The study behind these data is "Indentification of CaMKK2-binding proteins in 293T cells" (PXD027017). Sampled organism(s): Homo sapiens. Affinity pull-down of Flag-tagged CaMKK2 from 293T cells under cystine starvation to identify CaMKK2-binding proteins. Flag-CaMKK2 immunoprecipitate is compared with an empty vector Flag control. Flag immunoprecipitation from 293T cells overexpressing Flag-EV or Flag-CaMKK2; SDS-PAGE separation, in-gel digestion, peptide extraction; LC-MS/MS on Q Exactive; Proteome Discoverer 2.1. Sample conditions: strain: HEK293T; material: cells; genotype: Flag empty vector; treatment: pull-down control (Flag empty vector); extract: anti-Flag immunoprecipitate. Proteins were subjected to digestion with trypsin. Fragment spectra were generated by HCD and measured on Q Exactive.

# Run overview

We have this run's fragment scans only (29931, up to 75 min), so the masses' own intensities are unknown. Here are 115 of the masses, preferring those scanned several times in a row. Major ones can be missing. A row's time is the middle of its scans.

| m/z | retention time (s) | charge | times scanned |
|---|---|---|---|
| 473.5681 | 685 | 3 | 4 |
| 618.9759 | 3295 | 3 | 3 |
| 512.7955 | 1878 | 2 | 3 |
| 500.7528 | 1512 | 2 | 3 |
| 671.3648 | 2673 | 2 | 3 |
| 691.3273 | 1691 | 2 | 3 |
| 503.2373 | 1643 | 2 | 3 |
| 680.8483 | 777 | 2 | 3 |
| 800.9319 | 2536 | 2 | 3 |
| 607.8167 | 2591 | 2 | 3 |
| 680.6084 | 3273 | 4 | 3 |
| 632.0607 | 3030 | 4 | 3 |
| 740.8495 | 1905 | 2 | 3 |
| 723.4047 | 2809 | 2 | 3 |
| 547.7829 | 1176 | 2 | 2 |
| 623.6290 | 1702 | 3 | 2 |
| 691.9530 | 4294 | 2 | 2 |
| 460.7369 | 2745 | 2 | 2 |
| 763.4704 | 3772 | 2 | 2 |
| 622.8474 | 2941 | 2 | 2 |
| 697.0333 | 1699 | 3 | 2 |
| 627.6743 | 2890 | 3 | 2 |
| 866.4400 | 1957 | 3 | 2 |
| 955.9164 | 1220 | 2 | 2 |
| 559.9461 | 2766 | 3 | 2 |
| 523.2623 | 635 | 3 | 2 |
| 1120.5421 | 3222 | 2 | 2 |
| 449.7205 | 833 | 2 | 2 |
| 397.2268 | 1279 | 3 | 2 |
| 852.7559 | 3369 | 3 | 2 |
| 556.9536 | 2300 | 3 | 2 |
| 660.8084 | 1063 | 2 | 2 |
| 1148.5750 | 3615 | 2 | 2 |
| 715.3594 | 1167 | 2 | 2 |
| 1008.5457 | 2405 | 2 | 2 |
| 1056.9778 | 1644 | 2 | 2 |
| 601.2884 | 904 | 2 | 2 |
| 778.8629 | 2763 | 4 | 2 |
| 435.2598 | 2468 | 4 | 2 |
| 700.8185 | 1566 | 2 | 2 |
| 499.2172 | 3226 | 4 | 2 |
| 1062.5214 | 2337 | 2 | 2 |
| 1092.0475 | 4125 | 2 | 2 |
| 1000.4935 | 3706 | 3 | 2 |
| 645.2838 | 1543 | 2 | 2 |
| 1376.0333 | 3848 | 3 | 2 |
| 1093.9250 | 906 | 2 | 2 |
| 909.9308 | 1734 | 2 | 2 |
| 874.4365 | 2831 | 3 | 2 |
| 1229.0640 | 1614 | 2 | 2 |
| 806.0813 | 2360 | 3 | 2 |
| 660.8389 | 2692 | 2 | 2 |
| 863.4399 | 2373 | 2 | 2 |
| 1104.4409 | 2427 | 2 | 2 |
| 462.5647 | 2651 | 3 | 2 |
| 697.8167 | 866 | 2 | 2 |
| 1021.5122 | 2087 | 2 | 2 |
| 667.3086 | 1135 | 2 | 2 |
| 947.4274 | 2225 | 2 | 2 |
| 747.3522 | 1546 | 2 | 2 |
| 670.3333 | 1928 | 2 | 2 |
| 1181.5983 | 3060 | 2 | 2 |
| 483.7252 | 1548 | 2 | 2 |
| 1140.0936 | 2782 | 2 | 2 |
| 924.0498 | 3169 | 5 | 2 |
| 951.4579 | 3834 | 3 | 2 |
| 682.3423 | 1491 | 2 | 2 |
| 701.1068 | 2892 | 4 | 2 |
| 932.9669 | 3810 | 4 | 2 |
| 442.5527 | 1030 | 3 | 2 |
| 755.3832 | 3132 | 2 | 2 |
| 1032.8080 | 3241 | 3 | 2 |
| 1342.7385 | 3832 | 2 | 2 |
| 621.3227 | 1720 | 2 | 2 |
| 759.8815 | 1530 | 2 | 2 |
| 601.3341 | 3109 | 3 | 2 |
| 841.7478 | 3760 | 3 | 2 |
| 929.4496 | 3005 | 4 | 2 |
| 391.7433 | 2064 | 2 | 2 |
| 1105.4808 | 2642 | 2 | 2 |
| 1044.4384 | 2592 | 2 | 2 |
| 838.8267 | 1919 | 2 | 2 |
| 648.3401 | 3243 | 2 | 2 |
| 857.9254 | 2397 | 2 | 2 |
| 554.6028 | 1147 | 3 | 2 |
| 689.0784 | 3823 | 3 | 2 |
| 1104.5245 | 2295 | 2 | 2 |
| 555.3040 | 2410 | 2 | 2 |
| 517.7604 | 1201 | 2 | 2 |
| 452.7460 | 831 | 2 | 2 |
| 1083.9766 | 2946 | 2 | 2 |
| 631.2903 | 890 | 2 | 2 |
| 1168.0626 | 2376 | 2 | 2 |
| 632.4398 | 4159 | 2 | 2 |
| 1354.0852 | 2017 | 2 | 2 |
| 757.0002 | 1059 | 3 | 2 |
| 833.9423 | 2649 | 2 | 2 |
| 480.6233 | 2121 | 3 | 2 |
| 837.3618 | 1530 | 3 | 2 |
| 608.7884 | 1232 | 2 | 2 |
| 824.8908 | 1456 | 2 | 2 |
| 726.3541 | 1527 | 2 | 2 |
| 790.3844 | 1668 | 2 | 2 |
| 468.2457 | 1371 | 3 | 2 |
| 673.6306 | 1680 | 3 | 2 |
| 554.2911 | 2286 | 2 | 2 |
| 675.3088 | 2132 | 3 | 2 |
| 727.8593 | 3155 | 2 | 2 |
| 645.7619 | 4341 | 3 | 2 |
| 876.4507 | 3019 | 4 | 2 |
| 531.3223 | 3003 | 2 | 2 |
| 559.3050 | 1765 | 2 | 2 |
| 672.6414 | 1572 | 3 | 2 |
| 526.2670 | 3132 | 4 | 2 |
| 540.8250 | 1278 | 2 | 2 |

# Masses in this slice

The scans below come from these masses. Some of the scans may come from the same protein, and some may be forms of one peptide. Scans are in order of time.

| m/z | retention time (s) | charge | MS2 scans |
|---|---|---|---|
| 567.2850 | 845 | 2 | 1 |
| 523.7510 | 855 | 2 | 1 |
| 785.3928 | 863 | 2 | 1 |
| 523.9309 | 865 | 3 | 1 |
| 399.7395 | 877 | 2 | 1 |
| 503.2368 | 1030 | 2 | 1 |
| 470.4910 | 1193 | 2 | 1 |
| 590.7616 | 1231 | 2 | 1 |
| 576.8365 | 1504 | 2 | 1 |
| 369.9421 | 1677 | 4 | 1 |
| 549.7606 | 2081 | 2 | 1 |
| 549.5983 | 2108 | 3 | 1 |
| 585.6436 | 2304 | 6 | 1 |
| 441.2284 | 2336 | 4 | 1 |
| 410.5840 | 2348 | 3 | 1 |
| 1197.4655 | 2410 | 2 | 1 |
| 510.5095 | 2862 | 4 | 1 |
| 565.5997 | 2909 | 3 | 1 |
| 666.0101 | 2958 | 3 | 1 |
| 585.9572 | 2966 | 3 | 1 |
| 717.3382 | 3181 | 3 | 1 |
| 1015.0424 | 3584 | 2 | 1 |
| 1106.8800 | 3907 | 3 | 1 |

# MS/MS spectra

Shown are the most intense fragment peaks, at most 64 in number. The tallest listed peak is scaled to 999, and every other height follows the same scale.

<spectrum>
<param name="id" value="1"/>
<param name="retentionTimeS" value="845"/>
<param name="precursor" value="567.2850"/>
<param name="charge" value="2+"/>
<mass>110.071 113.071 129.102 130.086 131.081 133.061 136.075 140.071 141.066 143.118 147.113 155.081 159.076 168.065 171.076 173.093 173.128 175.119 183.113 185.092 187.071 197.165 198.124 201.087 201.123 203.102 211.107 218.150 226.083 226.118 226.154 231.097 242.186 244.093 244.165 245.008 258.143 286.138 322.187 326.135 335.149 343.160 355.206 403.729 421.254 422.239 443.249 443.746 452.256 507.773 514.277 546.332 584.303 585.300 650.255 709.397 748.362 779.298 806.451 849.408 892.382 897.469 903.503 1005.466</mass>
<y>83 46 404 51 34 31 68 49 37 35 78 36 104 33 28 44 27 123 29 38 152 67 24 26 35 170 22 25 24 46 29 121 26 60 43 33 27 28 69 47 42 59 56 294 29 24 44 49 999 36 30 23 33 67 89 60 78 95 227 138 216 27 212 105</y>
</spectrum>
Fragment ions: 175.119 (y1 +R), 335.149 (y2 +C(+57.02)), 650.255 (y5 +GEE), 779.298 (y6 +E), 892.382 (y7 +L), 1005.466 (y8 +L), 242.186 (b2 +KL)
Possible identities:
#1 KLLEGEEC(+57.02)R 90%
Another precursor seems to contribute: DAVTYTEHAK, charge 2, m/z 567.78; its peaks: 147.113 (y1), 187.071 (b2), 218.150 (y2), 286.138 (b3), 355.206 (y3), 585.300 (y5), 748.362 (y6), 849.408 (y7)

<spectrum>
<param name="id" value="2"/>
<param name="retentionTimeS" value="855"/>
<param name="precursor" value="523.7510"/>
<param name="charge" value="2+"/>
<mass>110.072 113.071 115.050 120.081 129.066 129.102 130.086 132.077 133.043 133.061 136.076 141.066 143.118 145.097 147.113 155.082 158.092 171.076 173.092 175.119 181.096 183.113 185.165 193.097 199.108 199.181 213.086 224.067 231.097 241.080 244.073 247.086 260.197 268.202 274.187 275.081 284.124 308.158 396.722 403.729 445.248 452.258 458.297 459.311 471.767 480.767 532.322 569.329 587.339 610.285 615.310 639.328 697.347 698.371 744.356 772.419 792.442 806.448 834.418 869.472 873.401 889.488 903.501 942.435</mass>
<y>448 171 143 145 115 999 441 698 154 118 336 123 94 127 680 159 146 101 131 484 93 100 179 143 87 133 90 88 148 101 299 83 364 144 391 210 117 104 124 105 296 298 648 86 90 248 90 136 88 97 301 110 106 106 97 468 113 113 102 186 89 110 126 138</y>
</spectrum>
Fragment ions: 147.113 (y1 +K), 260.197 (y2 +L), 458.297 (y4 +PT), 587.339 (y5 +E), 772.419 (y7 +GQ), 275.081 (b2 +NC(+57.02)), 129.102 (y1-H2O), 130.086 (y1-NH3), 569.329 (y5-H2O), 698.371 (y6-NH3), 247.086 (a2), 133.043 (imm C(cam))
Possible identities:
#1 NC(+57.02)GQEPTLK 99%

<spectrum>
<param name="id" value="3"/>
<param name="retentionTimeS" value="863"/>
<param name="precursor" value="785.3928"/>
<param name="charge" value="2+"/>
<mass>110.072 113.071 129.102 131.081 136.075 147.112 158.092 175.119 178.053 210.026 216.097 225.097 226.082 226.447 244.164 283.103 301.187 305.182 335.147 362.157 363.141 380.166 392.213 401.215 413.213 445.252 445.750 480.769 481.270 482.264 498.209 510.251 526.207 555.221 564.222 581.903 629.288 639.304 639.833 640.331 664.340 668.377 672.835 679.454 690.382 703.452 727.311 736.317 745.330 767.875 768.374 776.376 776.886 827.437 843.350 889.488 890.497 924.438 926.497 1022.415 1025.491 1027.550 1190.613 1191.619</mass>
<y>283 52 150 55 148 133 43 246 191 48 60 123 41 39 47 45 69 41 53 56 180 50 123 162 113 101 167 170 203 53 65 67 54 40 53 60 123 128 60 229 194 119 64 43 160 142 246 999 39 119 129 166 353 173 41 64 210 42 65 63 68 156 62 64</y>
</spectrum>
Fragment ions: 147.112 (y1 +K), 305.182 (y3 +GT), 392.213 (y4 +S), 690.382 (y7 +GLQ), 827.437 (y8 +H), 926.497 (y9 +V), 1027.550 (y10 +T), 1190.613 (y11 +Y), 664.340 (y12²⁺ +H), 380.166 (b3 +QNH), 129.102 (y1-H2O), 225.097 (b2-H2O), 226.082 (b2-NH3), 362.157 (b3-H2O), 363.141 (b3-NH3), 526.207 (b4-NH3), 110.072 (imm H), 136.075 (imm Y), 1191.619 (y11+i)
Possible identities:
#1 QNHYTVHGLQSGTK 99%

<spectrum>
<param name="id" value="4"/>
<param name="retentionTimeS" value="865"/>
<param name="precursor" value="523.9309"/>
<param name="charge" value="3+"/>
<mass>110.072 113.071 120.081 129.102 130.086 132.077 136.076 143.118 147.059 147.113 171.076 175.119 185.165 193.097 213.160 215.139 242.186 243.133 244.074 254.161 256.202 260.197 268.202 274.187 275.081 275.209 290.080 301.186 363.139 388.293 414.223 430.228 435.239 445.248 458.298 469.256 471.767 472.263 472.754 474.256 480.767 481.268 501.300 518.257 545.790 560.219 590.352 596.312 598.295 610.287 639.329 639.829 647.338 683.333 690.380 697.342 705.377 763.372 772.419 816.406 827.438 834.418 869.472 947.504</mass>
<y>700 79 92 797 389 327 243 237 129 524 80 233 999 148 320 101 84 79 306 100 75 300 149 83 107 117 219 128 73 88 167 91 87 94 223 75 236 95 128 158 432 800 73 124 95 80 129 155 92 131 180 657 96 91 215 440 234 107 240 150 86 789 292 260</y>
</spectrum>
Same neutral mass as scan 3, in a different charge state and at about the same time. Recurring here: that scan's y1, y7 and y8.
Fragment ions: 147.113 (y1 +K), 690.380 (y7), 827.438 (y8 +H), 414.223 (y8²⁺), 129.102 (y1-H2O), 130.086 (y1-NH3), 363.139 (b3-NH3), 518.257 (precursor-NH3³⁺), 110.072 (imm H), 136.076 (imm Y)
Possible identities:
#1 QNHYTVHGLQSGTK 60%

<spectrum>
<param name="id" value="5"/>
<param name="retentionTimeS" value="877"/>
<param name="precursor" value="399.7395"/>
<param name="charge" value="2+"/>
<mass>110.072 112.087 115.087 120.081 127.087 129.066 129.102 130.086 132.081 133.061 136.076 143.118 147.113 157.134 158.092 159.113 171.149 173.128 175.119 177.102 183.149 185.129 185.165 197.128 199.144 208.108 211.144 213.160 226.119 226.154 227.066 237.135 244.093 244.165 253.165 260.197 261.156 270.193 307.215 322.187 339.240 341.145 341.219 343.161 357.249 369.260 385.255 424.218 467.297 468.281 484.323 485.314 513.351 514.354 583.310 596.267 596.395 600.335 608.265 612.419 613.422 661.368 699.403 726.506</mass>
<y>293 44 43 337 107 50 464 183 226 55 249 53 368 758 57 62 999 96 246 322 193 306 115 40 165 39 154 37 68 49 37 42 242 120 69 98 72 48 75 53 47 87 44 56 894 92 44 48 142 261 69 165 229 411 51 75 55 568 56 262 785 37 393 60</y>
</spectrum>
Fragment ions: 147.113 (y1 +K), 260.197 (y2 +L), 357.249 (y3 +P), 600.335 (y5 +DQ), 699.403 (y6 +V), 199.144 (b2 +VV), 129.102 (y1-H2O), 130.086 (y1-NH3), 339.240 (y3-H2O), 467.297 (y4-H2O), 468.281 (y4-NH3), 583.310 (y5-NH3), 424.218 (b4-H2O), 171.149 (a2), 341.145 (int DQP), 343.161 (int VDQ)
Possible identities:
#1 VVDQPLK 99%

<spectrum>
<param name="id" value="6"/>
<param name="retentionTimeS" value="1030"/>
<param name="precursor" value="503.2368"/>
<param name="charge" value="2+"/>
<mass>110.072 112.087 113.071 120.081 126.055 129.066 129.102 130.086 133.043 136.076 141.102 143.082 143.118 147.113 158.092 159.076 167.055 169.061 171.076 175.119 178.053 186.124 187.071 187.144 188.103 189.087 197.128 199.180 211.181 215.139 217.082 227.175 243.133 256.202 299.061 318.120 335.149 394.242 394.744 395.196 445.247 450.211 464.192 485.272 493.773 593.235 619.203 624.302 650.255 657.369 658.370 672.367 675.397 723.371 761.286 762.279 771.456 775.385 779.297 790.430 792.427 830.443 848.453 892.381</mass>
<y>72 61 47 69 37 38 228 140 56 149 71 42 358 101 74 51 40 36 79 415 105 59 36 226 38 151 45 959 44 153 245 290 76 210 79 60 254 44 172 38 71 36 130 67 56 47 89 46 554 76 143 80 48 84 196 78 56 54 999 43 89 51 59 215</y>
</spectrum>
Relative to scan 1, this peptide measures about 128.10 Da lighter. Recurring here: scan 1's y1, y2, y5, y6 and y7.
Fragment ions: 175.119 (y1 +R), 335.149 (y2 +C(+57.02)), 464.192 (y3 +E), 593.235 (y4 +E), 650.255 (y5 +G), 779.297 (y6 +E), 892.381 (y7 +L), 227.175 (b2 +LL), 158.092 (y1-NH3), 318.120 (y2-NH3), 761.286 (y6-H2O), 199.180 (a2), 159.076 (int EG-CO), 169.061 (int EG-H2O), 187.071 (int EG), 215.139 (int LE-CO), 243.133 (int LE), 112.087 (imm R-NH3), 133.043 (imm C(cam))
Possible identities:
#1 LLEGEEC(+57.02)R 99%

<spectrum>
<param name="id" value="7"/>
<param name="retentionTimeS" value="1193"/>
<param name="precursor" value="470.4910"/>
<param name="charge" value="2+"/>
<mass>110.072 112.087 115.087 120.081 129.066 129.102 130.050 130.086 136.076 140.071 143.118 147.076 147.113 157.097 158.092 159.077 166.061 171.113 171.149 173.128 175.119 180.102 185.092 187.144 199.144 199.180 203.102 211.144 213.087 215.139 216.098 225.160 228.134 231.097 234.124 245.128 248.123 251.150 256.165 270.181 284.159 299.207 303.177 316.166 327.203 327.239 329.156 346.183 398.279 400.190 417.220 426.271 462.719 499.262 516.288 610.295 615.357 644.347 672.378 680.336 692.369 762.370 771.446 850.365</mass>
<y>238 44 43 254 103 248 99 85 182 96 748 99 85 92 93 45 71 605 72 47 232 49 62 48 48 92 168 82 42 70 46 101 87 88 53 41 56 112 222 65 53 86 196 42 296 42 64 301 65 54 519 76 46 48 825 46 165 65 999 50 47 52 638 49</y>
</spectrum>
Fragment ions: no ion series assigned
Possible identities: no confident match
A peptide near this m/z would explain some peaks: AVVGVVAGGGR, charge 2, m/z 471.28; its peaks: 171.113 (b2), 175.119 (y1), 270.181 (b3), 327.203 (b4), 346.183 (y4), 417.220 (y5), 426.271 (b5), 516.288 (y6), 615.357 (y7), 672.378 (y8), 771.446 (y9)

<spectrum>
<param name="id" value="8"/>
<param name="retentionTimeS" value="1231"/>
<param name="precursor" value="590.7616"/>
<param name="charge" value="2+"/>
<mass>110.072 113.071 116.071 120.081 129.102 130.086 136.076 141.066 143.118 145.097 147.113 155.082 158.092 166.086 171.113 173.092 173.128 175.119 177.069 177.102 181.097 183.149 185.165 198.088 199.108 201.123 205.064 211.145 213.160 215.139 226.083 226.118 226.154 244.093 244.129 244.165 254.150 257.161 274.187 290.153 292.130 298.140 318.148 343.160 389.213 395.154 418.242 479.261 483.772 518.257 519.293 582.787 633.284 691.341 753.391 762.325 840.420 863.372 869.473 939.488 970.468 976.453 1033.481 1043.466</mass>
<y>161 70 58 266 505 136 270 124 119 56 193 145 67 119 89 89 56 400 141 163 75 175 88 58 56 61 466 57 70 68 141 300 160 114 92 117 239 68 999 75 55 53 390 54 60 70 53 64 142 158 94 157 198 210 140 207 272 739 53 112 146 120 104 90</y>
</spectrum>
Fragment ions: 175.119 (y1 +R), 274.187 (y2 +V), 389.213 (y3 +D), 518.257 (y4 +E), 633.284 (y5 +D), 762.325 (y6 +E), 863.372 (y7 +T), 976.453 (y8 +L), 1033.481 (y9 +G), 205.064 (b2 +M(+15.99)G), 318.148 (b3 +L), 158.092 (y1-NH3), 257.161 (y2-NH3), 141.066 (b2-CH4SO), 254.150 (b3-CH4SO), 177.069 (a2), 290.153 (a3), 143.118 (int GL-CO), 171.113 (int GL), 215.139 (int LT)
Possible identities:
#1 M(+15.99)GLTEDEDVR 99%

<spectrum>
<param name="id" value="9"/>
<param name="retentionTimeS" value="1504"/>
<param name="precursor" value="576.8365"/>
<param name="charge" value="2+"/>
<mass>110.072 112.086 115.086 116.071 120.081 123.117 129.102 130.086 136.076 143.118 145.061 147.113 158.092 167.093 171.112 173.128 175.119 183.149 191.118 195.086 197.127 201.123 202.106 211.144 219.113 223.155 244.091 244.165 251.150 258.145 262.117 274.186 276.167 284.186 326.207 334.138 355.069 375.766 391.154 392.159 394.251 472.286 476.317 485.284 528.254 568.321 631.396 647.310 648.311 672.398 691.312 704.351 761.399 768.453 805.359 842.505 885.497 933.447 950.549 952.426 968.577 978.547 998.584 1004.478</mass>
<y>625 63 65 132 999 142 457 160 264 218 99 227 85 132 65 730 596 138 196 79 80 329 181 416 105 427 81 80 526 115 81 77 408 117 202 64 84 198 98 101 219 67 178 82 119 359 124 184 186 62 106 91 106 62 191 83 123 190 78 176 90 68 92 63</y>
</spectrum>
Fragment ions: 175.119 (y1 +R), 631.396 (y5), 394.251 (y6²⁺ +R), 251.150 (b2 +HL), 978.547 (b8), 158.092 (y1-NH3), 885.497 (y7-NH3), 998.584 (y8-NH3), 223.155 (a2), 568.321 (precursor-NH3²⁺), 110.072 (imm H), 112.086 (imm R-NH3), 120.081 (imm F)
Possible identities:
#1 HLDRPVFLR 98%

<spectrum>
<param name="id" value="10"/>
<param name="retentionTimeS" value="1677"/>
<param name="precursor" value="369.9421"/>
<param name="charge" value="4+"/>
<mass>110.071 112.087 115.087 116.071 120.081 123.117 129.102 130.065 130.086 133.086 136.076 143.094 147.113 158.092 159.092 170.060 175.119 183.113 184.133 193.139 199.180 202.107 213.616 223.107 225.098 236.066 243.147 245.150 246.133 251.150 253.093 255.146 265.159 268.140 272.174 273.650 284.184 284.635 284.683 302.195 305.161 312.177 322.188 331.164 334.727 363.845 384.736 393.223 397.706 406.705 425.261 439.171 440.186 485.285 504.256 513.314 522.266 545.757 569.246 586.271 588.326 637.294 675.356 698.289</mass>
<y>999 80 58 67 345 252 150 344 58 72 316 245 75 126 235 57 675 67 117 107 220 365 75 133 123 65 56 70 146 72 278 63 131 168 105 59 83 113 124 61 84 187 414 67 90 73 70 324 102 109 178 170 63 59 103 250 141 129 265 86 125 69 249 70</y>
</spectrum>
Fragment ions: 175.119 (y1 +R), 312.177 (y2 +H), 425.261 (y3 +L), 588.326 (y4 +Y), 675.356 (y5 +S), 268.140 (b6³⁺), 158.092 (y1-NH3), 397.706 (y6-H2O²⁺), 439.171 (int DHW), 110.071 (imm H), 112.087 (imm R-NH3), 136.076 (imm Y), 159.092 (imm W)
Possible identities:
#1 LDHWIHSYLHR 99%
Another precursor seems to contribute: QRWDEAFR, charge 3, m/z 369.85; its peaks: 322.188 (y2), 393.223 (y3), 522.266 (y4), 586.271 (b4), 637.294 (y5)

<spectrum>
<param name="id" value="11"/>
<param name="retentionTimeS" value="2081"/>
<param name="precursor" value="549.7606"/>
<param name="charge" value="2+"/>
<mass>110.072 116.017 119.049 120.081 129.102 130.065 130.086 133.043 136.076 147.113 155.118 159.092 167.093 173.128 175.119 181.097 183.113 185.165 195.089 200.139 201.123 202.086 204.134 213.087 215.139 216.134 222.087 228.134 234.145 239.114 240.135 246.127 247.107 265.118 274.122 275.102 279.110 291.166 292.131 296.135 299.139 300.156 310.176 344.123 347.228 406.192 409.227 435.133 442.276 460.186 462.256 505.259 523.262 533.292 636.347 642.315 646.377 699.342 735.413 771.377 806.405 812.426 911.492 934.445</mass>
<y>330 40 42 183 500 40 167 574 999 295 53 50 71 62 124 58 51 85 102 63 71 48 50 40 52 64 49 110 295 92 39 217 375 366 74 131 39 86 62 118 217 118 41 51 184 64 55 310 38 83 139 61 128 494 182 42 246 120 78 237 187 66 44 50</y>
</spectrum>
Fragment ions: 147.113 (y1 +K), 234.145 (y2 +S), 347.228 (y3 +L), 462.256 (y4 +D), 533.292 (y5 +A), 646.377 (y6 +I), 806.405 (y7 +C(+57.02)), 129.102 (y1-H2O), 130.086 (y1-NH3), 216.134 (y2-H2O), 275.102 (b2-H2O), 435.133 (b3-H2O), 265.118 (a2), 173.128 (int LS-CO), 183.113 (int LS-H2O), 201.123 (int LS), 246.127 (int C(+57.02)I-CO), 274.122 (int C(+57.02)I), 300.156 (int IAD), 460.186 (int C(+57.02)IAD), 133.043 (imm C(cam)), 136.076 (imm Y)
Possible identities:
#1 EYC(+57.02)IADLSK 99%

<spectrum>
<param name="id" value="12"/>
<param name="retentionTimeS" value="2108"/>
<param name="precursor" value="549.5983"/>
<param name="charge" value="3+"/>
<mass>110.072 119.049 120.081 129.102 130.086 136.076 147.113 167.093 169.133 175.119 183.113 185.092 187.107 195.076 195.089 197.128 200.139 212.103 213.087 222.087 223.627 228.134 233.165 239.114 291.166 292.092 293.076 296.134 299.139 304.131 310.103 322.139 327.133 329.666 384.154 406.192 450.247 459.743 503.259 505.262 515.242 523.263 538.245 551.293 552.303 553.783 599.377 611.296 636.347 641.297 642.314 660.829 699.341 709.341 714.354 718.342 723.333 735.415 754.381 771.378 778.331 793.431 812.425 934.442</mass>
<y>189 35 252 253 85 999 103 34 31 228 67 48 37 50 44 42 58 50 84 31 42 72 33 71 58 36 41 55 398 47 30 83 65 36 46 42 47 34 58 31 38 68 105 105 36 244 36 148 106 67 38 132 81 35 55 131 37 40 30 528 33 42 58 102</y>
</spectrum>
Fragment ions: 175.119 (y1 +R), 223.627 (y3²⁺ +RD), 329.666 (y5²⁺ +PD), 459.743 (y7²⁺ +FL), 503.259 (y8²⁺ +S), 553.783 (y9²⁺ +T), 611.296 (y10²⁺ +D), 660.829 (y11²⁺ +V), 718.342 (y12²⁺ +D), 212.103 (b2 +NP), 327.133 (b3 +D), 641.297 (y5-NH3), 754.381 (y6-NH3), 709.341 (y12-H2O²⁺), 195.076 (b2-NH3), 310.103 (b3-NH3), 120.081 (imm F)
Possible identities:
#1 NPDVDTSFLPDRDR 99%

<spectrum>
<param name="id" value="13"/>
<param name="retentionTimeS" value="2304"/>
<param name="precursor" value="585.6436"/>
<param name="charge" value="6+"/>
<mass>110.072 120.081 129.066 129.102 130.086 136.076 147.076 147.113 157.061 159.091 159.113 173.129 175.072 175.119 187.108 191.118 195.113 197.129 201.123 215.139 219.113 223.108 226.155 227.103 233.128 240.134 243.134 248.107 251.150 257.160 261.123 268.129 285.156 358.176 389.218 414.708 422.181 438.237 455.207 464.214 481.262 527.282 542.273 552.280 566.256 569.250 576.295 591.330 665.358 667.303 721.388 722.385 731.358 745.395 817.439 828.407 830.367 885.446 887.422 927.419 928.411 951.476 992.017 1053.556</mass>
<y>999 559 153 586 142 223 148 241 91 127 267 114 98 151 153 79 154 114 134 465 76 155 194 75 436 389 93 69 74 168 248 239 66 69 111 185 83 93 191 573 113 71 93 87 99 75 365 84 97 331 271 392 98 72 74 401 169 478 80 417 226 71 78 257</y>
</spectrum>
Fragment ions: 147.113 (y1 +K), 731.358 (y6), 828.407 (y7 +P), 414.708 (y7²⁺), 1053.556 (y9 +PK), 527.282 (y9²⁺), 591.330 (y10²⁺ +K), 721.388 (y12²⁺ +PY), 481.262 (y12³⁺), 992.017 (y17²⁺), 187.108 (b2 +VS), 129.102 (y1-H2O), 130.086 (y1-NH3), 159.113 (a2), 389.218 (int PYK), 110.072 (imm H), 120.081 (imm F), 136.076 (imm Y)
Possible identities:
#1 VSSSIQHPETPLHISGFHLPYKPKPPQETEK 90%

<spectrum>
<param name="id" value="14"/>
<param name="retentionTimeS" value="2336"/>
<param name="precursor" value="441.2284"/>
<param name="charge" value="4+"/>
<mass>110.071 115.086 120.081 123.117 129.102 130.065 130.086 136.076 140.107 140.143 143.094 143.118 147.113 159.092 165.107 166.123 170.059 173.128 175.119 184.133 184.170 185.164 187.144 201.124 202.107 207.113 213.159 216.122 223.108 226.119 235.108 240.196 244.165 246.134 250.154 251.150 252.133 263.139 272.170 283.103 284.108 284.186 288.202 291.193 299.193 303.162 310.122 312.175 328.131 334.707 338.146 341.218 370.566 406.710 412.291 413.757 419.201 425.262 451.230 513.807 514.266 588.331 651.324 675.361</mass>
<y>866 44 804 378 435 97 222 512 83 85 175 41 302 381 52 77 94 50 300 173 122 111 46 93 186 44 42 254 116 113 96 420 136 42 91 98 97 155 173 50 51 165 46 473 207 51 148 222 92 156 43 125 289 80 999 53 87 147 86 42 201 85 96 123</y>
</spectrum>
Compared with scan 10, the neutral mass is about 285.15 Da heavier. The peaks in common include that scan's y1, y2, y3, y4 and y5.
Fragment ions: 175.119 (y1 +R), 312.175 (y2 +H), 425.262 (y3 +L), 588.331 (y4 +Y), 675.361 (y5 +S), 406.710 (y6²⁺ +H), 514.266 (b4), 651.324 (b5 +H), 419.201 (b6²⁺ +W), 110.071 (imm H), 136.076 (imm Y), 159.092 (imm W)
Possible identities:
#1 ERLDHWIHSYLHR 99%

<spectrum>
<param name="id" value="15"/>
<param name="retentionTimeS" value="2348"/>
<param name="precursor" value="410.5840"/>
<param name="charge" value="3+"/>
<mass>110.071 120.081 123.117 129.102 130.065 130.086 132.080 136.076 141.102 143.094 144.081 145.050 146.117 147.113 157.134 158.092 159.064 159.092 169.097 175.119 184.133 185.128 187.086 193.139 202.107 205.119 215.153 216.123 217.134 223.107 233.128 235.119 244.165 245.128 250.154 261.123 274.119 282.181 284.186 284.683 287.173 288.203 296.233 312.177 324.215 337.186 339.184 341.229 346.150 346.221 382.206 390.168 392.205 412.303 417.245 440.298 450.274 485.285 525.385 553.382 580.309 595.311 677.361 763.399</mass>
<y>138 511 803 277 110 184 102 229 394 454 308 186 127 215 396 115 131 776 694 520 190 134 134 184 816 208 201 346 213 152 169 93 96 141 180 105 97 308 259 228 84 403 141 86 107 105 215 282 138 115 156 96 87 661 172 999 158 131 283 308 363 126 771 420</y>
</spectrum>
Fragment ions: 175.119 (y1 +R), 288.203 (y2 +L), 417.245 (y3 +E), 580.309 (y4 +Y), 677.361 (y5 +P), 339.184 (y5²⁺), 341.229 (b3 +RLA), 440.298 (b4 +V), 553.382 (b5 +L), 158.092 (y1-NH3), 412.303 (a4), 525.385 (a5), 390.168 (int PYE), 136.076 (imm Y)
Possible identities:
#1 RLAVLPYELR 99%

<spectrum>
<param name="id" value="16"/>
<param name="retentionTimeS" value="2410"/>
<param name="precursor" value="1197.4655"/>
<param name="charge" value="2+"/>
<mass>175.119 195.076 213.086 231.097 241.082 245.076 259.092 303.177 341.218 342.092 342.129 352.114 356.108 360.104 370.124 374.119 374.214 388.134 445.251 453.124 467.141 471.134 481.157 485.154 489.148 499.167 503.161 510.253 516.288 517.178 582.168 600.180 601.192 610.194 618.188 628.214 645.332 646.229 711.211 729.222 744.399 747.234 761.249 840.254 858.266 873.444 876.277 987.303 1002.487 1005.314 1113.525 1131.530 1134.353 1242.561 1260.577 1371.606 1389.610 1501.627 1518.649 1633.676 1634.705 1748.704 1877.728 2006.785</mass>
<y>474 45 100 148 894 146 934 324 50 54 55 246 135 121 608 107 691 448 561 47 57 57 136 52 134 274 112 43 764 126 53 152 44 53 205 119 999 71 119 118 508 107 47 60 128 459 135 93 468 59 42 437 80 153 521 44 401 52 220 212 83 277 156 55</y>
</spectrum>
Fragment ions: 175.119 (y1 +R), 303.177 (y2 +Q), 374.214 (y3 +A), 445.251 (y4 +A), 516.288 (y5 +A), 645.332 (y6 +E), 744.399 (y7 +V), 873.444 (y8 +E), 1002.487 (y9 +E), 1131.530 (y10 +E), 1260.577 (y11 +E), 1389.610 (y12 +E), 1518.649 (y13 +E), 1633.676 (y14 +D), 1748.704 (y15 +D), 1877.728 (y16 +E), 2006.785 (y17 +E), 259.092 (b2 +EE), 388.134 (b3 +E), 517.178 (b4 +E), 646.229 (b5 +E), 761.249 (b6 +D), 876.277 (b7 +D), 1005.314 (b8 +E), 1134.353 (b9 +E), 1113.525 (y10-H2O), 1242.561 (y11-H2O), 1371.606 (y12-H2O), 1501.627 (y13-NH3), 241.082 (b2-H2O), 370.124 (b3-H2O), 499.167 (b4-H2O), 628.214 (b5-H2O), 858.266 (b7-H2O), 987.303 (b8-H2O), 231.097 (a2), 245.076 (int ED), 342.092 (int EDD-H2O), 356.108 (int EED-H2O), 360.104 (int EDD), 374.119 (int EED), 489.148 (int EEDD), 503.161 (int EEED)
Possible identities:
#1 EEEEEDDEEEEEEVEAAAQR 99%

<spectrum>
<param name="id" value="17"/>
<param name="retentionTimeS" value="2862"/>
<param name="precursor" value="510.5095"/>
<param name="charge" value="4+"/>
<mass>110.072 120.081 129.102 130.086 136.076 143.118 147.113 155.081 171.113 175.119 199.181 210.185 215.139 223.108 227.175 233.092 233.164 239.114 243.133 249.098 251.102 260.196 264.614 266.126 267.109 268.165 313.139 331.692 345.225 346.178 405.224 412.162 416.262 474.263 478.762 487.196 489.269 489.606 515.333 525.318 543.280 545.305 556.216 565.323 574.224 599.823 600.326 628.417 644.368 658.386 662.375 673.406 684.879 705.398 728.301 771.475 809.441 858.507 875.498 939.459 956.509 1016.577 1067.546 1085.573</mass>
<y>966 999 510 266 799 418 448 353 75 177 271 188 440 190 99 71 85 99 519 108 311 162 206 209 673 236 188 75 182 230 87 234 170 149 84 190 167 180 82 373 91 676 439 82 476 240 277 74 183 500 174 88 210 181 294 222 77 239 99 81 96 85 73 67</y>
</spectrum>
Fragment ions: 147.113 (y1 +K), 260.196 (y2 +L), 525.318 (y4 +HQ), 662.375 (y5 +H), 331.692 (y5²⁺), 809.441 (y6 +F), 405.224 (y6²⁺), 956.509 (y7 +F), 478.762 (y7²⁺), 543.280 (y8²⁺ +E), 599.823 (y9²⁺ +L), 684.879 (y11²⁺ +GI), 489.269 (y12³⁺ +P), 267.109 (b2 +HE), 487.196 (b4 +YG), 574.224 (b5 +S), 728.301 (b7 +PG), 129.102 (y1-H2O), 130.086 (y1-NH3), 1067.546 (y8-H2O), 249.098 (b2-H2O), 412.162 (b3-H2O), 556.216 (b5-H2O), 239.114 (a2), 143.118 (int GI-CO), 155.081 (int PG), 171.113 (int GI), 199.181 (int IL-CO), 215.139 (int LE-CO), 227.175 (int IL), 243.133 (int LE), 266.126 (int HQ), 268.165 (int PGI), 110.072 (imm H), 120.081 (imm F), 136.076 (imm Y), 489.606 (y12³⁺+i), 600.326 (y9²⁺+i)
Possible identities:
#1 HEYGSPGILEFFHHQLK 99%

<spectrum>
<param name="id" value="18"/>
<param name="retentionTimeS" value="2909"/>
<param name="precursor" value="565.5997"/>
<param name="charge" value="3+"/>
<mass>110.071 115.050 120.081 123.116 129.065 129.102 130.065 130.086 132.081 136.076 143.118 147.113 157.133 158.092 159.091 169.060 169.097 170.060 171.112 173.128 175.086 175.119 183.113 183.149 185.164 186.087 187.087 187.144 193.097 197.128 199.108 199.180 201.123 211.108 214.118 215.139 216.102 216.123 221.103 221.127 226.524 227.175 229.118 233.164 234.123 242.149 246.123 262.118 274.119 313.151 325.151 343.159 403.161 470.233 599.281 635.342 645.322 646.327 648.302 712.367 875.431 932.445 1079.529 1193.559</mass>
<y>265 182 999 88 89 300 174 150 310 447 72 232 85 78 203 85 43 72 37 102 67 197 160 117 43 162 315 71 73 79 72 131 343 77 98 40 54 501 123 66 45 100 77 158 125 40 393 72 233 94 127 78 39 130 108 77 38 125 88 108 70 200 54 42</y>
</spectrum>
Fragment ions: 147.113 (y1 +K), 470.233 (y4 +HGE), 599.281 (y5 +E), 712.367 (y6 +I), 875.431 (y7 +Y), 932.445 (y8 +G), 1079.529 (y9 +F), 1193.559 (y10 +N), 274.119 (b2 +SW), 403.161 (b3 +E), 129.102 (y1-H2O), 130.086 (y1-NH3), 246.123 (a2), 325.151 (int EVN-H2O), 343.159 (int EVN), 110.071 (imm H), 120.081 (imm F), 136.076 (imm Y), 159.091 (imm W)
Possible identities:
#1 SWEVNFGYIEHGEK 99%

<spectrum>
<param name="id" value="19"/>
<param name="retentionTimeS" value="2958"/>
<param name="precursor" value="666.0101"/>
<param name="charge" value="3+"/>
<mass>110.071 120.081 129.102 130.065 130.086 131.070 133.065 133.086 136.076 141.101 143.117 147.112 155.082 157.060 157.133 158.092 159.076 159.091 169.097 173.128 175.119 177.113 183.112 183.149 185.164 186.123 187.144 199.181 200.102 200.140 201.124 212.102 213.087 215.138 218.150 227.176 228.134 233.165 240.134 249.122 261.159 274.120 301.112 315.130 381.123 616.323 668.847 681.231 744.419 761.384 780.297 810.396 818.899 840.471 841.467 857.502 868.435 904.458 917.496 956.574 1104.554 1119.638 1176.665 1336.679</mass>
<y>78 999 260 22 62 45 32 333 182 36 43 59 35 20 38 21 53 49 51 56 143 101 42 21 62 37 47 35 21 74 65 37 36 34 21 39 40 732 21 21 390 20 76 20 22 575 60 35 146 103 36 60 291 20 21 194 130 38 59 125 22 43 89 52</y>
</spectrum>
Fragment ions: 175.119 (y1 +R), 616.323 (y5), 744.419 (y6 +K), 857.502 (y7 +L), 956.574 (y8 +V), 1119.638 (y9 +Y), 1176.665 (y10 +G), 1336.679 (y11 +C(+57.02)), 668.847 (y11²⁺), 761.384 (y13²⁺ +GQ), 818.899 (y14²⁺ +N(+0.98)), 868.435 (y15²⁺ +V), 261.159 (b2 +FL), 158.092 (y1-NH3), 840.471 (y7-NH3), 233.165 (a2), 141.101 (int PA-CO), 169.097 (int PA), 274.120 (int C(+57.02)L), 301.112 (int N(+0.98)GQ), 381.123 (int C(+57.02)GY), 120.081 (imm F), 136.076 (imm Y), 841.467 (y7-NH3+i)
Possible identities:
#1 FLVN(+0.98)GQC(+57.02)GYVLKPAC(+57.02)LR 90%

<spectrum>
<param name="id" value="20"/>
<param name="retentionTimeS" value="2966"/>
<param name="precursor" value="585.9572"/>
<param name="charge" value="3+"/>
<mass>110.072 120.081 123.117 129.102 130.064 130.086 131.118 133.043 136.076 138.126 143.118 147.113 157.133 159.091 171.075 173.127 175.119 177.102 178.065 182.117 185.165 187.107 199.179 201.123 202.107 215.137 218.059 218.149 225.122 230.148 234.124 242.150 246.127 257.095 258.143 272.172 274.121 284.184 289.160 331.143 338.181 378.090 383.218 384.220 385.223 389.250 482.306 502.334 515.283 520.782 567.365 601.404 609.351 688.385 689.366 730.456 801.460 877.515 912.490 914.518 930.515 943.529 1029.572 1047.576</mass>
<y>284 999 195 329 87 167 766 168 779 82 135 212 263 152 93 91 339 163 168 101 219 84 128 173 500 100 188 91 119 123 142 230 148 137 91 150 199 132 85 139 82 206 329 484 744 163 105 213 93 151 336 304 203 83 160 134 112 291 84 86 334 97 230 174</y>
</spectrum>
Fragment ions: 175.119 (y1 +R), 389.250 (y3 +LT), 502.334 (y4 +I), 601.404 (y5 +V), 877.515 (y7 +FE), 331.143 (b2 +(+57.02)-LC(+57.02)), 143.118 (a1), 120.081 (imm F), 133.043 (imm C(cam))
Possible identities:
#1 (+57.02)-LC(+57.02)C(+57.02)GLSMFEVILTR 30%
#2 LC(+57.02)C(+57.02)GLSM(+57.02)FEVILTR 30%

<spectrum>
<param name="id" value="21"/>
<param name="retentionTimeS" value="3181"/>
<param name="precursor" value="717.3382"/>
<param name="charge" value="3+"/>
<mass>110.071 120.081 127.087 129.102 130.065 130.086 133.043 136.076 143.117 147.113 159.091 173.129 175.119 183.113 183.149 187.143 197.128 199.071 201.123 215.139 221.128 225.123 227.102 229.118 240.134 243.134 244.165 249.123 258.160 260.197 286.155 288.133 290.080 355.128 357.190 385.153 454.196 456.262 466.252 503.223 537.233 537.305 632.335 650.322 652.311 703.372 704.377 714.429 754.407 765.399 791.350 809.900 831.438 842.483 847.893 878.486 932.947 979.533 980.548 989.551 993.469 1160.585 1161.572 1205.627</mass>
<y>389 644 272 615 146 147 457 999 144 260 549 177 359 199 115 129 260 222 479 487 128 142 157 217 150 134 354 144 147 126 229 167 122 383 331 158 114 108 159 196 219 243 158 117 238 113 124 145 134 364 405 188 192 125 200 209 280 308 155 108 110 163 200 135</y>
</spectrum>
Fragment ions: 147.113 (y1 +K), 260.197 (y2 +L), 754.407 (y6), 1160.585 (y9 +DYK), 809.900 (y13²⁺), 243.134 (b2 +EL), 129.102 (y1-H2O), 130.086 (y1-NH3), 225.123 (b2-H2O), 385.153 (b3-H2O), 215.139 (a2), 110.071 (imm H), 133.043 (imm C(cam)), 136.076 (imm Y)
Possible identities:
#1 ELC(+57.02)ESLEEDYKDIEHLK 90%

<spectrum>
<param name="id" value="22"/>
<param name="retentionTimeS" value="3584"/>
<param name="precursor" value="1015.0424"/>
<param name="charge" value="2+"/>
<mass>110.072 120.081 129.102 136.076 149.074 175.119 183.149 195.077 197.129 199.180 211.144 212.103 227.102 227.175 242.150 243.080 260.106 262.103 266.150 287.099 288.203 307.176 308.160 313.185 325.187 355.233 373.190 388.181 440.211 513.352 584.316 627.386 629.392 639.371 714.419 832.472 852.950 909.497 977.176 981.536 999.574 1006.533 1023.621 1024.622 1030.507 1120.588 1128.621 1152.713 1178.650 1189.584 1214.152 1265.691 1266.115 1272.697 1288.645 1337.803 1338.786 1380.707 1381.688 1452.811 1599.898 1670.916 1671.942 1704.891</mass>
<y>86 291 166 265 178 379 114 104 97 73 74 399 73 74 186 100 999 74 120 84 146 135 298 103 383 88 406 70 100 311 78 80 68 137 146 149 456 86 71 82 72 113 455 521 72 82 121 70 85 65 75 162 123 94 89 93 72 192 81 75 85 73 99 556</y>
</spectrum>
Fragment ions: 175.119 (y1 +R), 629.392 (y5), 999.574 (y8 +LQE), 1128.621 (y9 +E), 1265.691 (y10 +H), 1380.707 (y11 +D), 1704.891 (y14 +PNI), 852.950 (y14²⁺), 909.497 (y15²⁺ +L), 212.103 (b2 +NP), 325.187 (b3 +L), 1030.507 (b9), 195.077 (b2-NH3), 307.176 (b3-H2O), 308.160 (b3-NH3), 1006.533 (precursor-NH3²⁺), 440.211 (int PNID), 110.072 (imm H)
Possible identities:
#1 NPLPNIDHELQELLIDR 99%

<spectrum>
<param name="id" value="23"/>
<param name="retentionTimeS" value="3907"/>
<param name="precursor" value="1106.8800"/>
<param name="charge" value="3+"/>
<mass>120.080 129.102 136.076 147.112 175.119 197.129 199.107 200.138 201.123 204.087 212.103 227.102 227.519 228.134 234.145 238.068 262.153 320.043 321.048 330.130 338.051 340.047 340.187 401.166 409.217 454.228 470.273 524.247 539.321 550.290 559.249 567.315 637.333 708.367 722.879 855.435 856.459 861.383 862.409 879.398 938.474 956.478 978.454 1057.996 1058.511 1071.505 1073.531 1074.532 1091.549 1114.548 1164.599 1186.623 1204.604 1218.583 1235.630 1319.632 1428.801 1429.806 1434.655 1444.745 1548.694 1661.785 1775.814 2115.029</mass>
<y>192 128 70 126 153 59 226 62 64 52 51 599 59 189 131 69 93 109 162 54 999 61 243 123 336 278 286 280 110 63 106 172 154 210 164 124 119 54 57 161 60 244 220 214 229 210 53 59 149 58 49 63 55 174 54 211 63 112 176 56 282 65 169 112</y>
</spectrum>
Fragment ions: 175.119 (y1 +R), 262.153 (y2 +S), 409.217 (y3 +F), 524.247 (y4 +D), 637.333 (y5 +L), 708.367 (y6 +A), 855.435 (y7 +F), 956.478 (y8 +T), 1071.505 (y9 +D), 1218.583 (y10 +F), 1319.632 (y11 +T), 1434.655 (y12 +D), 1548.694 (y13 +N), 1661.785 (y14 +L), 1775.814 (y15 +N), 2115.029 (y18 +PEI), 1057.996 (y18²⁺), 1114.548 (y19²⁺ +I), 879.398 (b9), 978.454 (b10 +V), 1091.549 (b11 +L), 1204.604 (b12 +I), 938.474 (y8-H2O), 559.249 (b6-H2O), 861.383 (b9-H2O), 1073.531 (b11-H2O), 1074.532 (b11-NH3), 1186.623 (b12-H2O), 199.107 (int PE-CO), 200.138 (int QV-CO), 227.102 (int PE), 228.134 (int QV), 340.187 (int IPE), 454.228 (int PEIN), 567.315 (int PEINL), 120.080 (imm F)
Possible identities:
#1 VSM(+15.99)ATASSQVLIPEINLNDTFDTFALDFSR 99%

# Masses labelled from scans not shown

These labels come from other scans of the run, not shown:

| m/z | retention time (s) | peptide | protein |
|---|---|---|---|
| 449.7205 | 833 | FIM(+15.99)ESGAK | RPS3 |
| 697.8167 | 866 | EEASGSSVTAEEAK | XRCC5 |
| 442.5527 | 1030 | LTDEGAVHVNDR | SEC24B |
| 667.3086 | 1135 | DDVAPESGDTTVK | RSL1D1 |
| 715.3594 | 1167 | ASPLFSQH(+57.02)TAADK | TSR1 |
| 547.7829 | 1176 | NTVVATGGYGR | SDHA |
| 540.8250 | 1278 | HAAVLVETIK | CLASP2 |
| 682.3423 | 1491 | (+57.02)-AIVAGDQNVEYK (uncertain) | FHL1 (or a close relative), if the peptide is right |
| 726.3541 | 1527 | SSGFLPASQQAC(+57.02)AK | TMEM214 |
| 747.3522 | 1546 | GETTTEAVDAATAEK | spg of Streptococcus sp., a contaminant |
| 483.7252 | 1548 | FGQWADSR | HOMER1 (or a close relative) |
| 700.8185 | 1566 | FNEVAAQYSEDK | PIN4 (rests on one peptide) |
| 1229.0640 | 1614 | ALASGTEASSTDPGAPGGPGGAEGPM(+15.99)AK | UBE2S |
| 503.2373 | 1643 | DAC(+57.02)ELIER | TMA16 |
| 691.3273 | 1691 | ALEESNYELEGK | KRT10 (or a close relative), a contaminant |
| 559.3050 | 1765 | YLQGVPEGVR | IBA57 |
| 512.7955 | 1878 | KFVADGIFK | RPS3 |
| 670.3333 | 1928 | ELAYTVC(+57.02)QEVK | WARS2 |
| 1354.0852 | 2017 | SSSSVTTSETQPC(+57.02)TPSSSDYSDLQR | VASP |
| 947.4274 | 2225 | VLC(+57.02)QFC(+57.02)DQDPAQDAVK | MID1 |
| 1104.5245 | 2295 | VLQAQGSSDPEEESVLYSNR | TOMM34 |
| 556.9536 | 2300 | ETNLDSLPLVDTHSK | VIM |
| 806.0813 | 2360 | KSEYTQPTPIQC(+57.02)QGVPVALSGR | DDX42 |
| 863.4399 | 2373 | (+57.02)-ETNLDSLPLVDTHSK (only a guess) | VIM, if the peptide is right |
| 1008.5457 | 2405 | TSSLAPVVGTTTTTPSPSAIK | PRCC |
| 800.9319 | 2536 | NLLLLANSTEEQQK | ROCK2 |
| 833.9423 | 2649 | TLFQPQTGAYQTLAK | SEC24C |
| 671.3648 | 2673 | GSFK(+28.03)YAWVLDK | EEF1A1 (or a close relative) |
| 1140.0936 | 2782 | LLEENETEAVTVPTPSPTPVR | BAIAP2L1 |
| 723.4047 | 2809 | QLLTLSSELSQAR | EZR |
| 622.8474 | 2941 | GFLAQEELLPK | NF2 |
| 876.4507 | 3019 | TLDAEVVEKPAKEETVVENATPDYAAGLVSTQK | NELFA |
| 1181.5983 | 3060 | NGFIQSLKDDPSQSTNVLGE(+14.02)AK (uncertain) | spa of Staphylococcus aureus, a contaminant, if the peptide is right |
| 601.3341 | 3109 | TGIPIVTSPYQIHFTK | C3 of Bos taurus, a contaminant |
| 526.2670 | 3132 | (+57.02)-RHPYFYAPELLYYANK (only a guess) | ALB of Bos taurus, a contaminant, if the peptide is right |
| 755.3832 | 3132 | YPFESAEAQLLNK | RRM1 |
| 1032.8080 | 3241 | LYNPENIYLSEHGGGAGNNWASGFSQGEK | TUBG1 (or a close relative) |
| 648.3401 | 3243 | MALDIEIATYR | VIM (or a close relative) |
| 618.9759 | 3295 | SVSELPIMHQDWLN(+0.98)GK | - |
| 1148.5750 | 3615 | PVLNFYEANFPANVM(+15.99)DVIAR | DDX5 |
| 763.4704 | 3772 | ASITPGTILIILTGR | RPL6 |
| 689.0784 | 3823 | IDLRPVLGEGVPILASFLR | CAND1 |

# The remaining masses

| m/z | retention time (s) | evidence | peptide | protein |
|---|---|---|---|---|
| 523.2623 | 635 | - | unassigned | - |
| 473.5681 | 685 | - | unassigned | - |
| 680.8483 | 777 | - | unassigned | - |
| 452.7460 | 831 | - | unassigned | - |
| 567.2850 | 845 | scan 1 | KLLEGEEC(+57.02)R | KRT2 (or a close relative), a contaminant |
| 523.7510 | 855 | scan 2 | NC(+57.02)GQEPTLK | SKA1 |
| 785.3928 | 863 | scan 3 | QNHYTVHGLQSGTK | MID1 |
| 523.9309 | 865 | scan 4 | QNHYTVHGLQSGTK (uncertain) | MID1, if the peptide is right |
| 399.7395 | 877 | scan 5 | VVDQPLK | CDC73 |
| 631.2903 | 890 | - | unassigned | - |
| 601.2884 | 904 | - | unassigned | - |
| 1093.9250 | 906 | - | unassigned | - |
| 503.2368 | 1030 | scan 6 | LLEGEEC(+57.02)R | KRT2 (or a close relative), a contaminant |
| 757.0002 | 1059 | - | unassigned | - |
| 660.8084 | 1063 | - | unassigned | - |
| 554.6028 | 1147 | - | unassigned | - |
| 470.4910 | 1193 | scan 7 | unassigned | - |
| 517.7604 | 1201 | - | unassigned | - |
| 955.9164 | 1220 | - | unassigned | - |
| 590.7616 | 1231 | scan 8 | M(+15.99)GLTEDEDVR | PLCD3 |
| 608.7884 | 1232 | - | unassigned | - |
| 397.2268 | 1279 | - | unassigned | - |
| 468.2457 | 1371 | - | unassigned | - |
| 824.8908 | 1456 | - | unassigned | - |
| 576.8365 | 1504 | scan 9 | HLDRPVFLR | CDC73 |
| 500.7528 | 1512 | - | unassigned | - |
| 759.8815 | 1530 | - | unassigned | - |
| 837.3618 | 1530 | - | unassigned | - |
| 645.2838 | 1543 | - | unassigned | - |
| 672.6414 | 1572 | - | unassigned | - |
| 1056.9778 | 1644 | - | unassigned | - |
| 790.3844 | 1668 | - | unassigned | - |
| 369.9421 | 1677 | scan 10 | LDHWIHSYLHR | PLCD3 |
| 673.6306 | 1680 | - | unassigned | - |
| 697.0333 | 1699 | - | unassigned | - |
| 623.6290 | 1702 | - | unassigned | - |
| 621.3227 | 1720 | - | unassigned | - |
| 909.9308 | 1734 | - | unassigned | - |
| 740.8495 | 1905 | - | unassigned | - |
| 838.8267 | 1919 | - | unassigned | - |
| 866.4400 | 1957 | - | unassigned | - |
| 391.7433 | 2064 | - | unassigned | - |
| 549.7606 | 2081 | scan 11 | EYC(+57.02)IADLSK | FRA10AC1 |
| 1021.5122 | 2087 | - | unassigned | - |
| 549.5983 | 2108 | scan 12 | NPDVDTSFLPDRDR | FAM50A (or a close relative) |
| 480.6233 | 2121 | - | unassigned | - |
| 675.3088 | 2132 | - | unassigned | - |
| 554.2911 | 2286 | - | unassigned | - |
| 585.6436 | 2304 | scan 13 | VSSSIQHPETPLHISGFHLPYKPKPPQETEK | NOB1 |
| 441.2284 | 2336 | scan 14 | ERLDHWIHSYLHR | PLCD3 |
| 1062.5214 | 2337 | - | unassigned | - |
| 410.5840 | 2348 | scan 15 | RLAVLPYELR | NOB1 |
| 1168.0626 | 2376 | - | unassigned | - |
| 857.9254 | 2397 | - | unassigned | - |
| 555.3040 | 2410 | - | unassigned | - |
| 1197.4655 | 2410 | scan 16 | EEEEEDDEEEEEEVEAAAQR | PLCD3 |
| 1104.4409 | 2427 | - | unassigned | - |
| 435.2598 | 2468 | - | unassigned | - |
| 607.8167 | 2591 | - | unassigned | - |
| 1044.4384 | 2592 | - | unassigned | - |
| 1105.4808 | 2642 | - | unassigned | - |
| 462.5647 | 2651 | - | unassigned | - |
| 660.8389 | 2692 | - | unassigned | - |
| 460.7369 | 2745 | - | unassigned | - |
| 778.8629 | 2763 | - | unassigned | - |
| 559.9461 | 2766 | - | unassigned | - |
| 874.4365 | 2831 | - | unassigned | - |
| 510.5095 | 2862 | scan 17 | HEYGSPGILEFFHHQLK | CYFIP1 (or a close relative) |
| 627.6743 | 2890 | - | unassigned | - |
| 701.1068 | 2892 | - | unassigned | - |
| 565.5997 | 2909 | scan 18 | SWEVNFGYIEHGEK | FRA10AC1 |
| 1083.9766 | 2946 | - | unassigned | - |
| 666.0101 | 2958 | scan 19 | FLVN(+0.98)GQC(+57.02)GYVLKPAC(+57.02)LR | PLCD3 |
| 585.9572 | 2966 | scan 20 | (+57.02)-LC(+57.02)C(+57.02)GLSMFEVILTR (only a guess) | CYFIP1 (or a close relative), if the peptide is right |
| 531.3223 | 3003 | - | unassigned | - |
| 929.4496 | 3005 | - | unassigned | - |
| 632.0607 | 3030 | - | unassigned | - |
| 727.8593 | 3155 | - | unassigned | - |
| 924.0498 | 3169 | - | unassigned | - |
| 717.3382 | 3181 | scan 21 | ELC(+57.02)ESLEEDYKDIEHLK | SKA1 |
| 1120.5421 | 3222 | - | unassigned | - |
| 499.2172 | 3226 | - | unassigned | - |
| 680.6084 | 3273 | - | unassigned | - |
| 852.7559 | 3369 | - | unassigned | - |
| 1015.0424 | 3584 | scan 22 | NPLPNIDHELQELLIDR | NOB1 |
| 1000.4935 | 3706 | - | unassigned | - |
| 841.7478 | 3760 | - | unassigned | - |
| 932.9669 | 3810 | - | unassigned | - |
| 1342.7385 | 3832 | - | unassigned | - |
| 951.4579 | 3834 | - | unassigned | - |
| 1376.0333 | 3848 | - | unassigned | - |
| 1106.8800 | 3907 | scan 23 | VSM(+15.99)ATASSQVLIPEINLNDTFDTFALDFSR | MID1 |
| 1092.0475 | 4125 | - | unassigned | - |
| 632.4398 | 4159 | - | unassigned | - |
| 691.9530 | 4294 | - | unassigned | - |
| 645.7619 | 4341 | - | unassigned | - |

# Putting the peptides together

- Scans 1 and 6: 2 peptides of Keratin, type II cytoskeletal 2 epidermal (KRT2, P35908), a common contaminant. These scans cover residues 482-490 of its 639 residues. Each could also come from a close relative.
- Scans 2 and 21: 2 peptides of SKA complex subunit 1 (SKA1, Q96BD8). These scans cover residues 28-36 and 72-88 of its 255 residues.
- Scans 3 and 23: 2 peptides of E3 ubiquitin-protein ligase Midline-1 (MID1, O15344). These scans cover residues 339-368 and 445-458 of its 667 residues. Scan 4 may belong here too.
- Scans 5 and 9: 2 peptides of Parafibromin (CDC73, Q6P1J9). These scans cover residues 427-433 and 505-513 of its 531 residues.
- Scans 8, 10, 14, 16 and 19: 5 peptides of 1-phosphatidylinositol 4,5-bisphosphate phosphodiesterase delta-3 (PLCD3, Q8N3E9). These scans cover residues 54-63, 181-193, 499-518 and 628-644 of its 789 residues.
- Scans 11 and 18: 2 peptides of Protein FRA10AC1 (FRA10AC1, Q70Z53). These scans cover residues 142-150 and 188-201 of its 315 residues.
- Scans 13, 15 and 22: 3 peptides of RNA-binding protein NOB1 (NOB1, Q9ULX3). These scans cover residues 45-54, 112-142 and 162-178 of its 412 residues.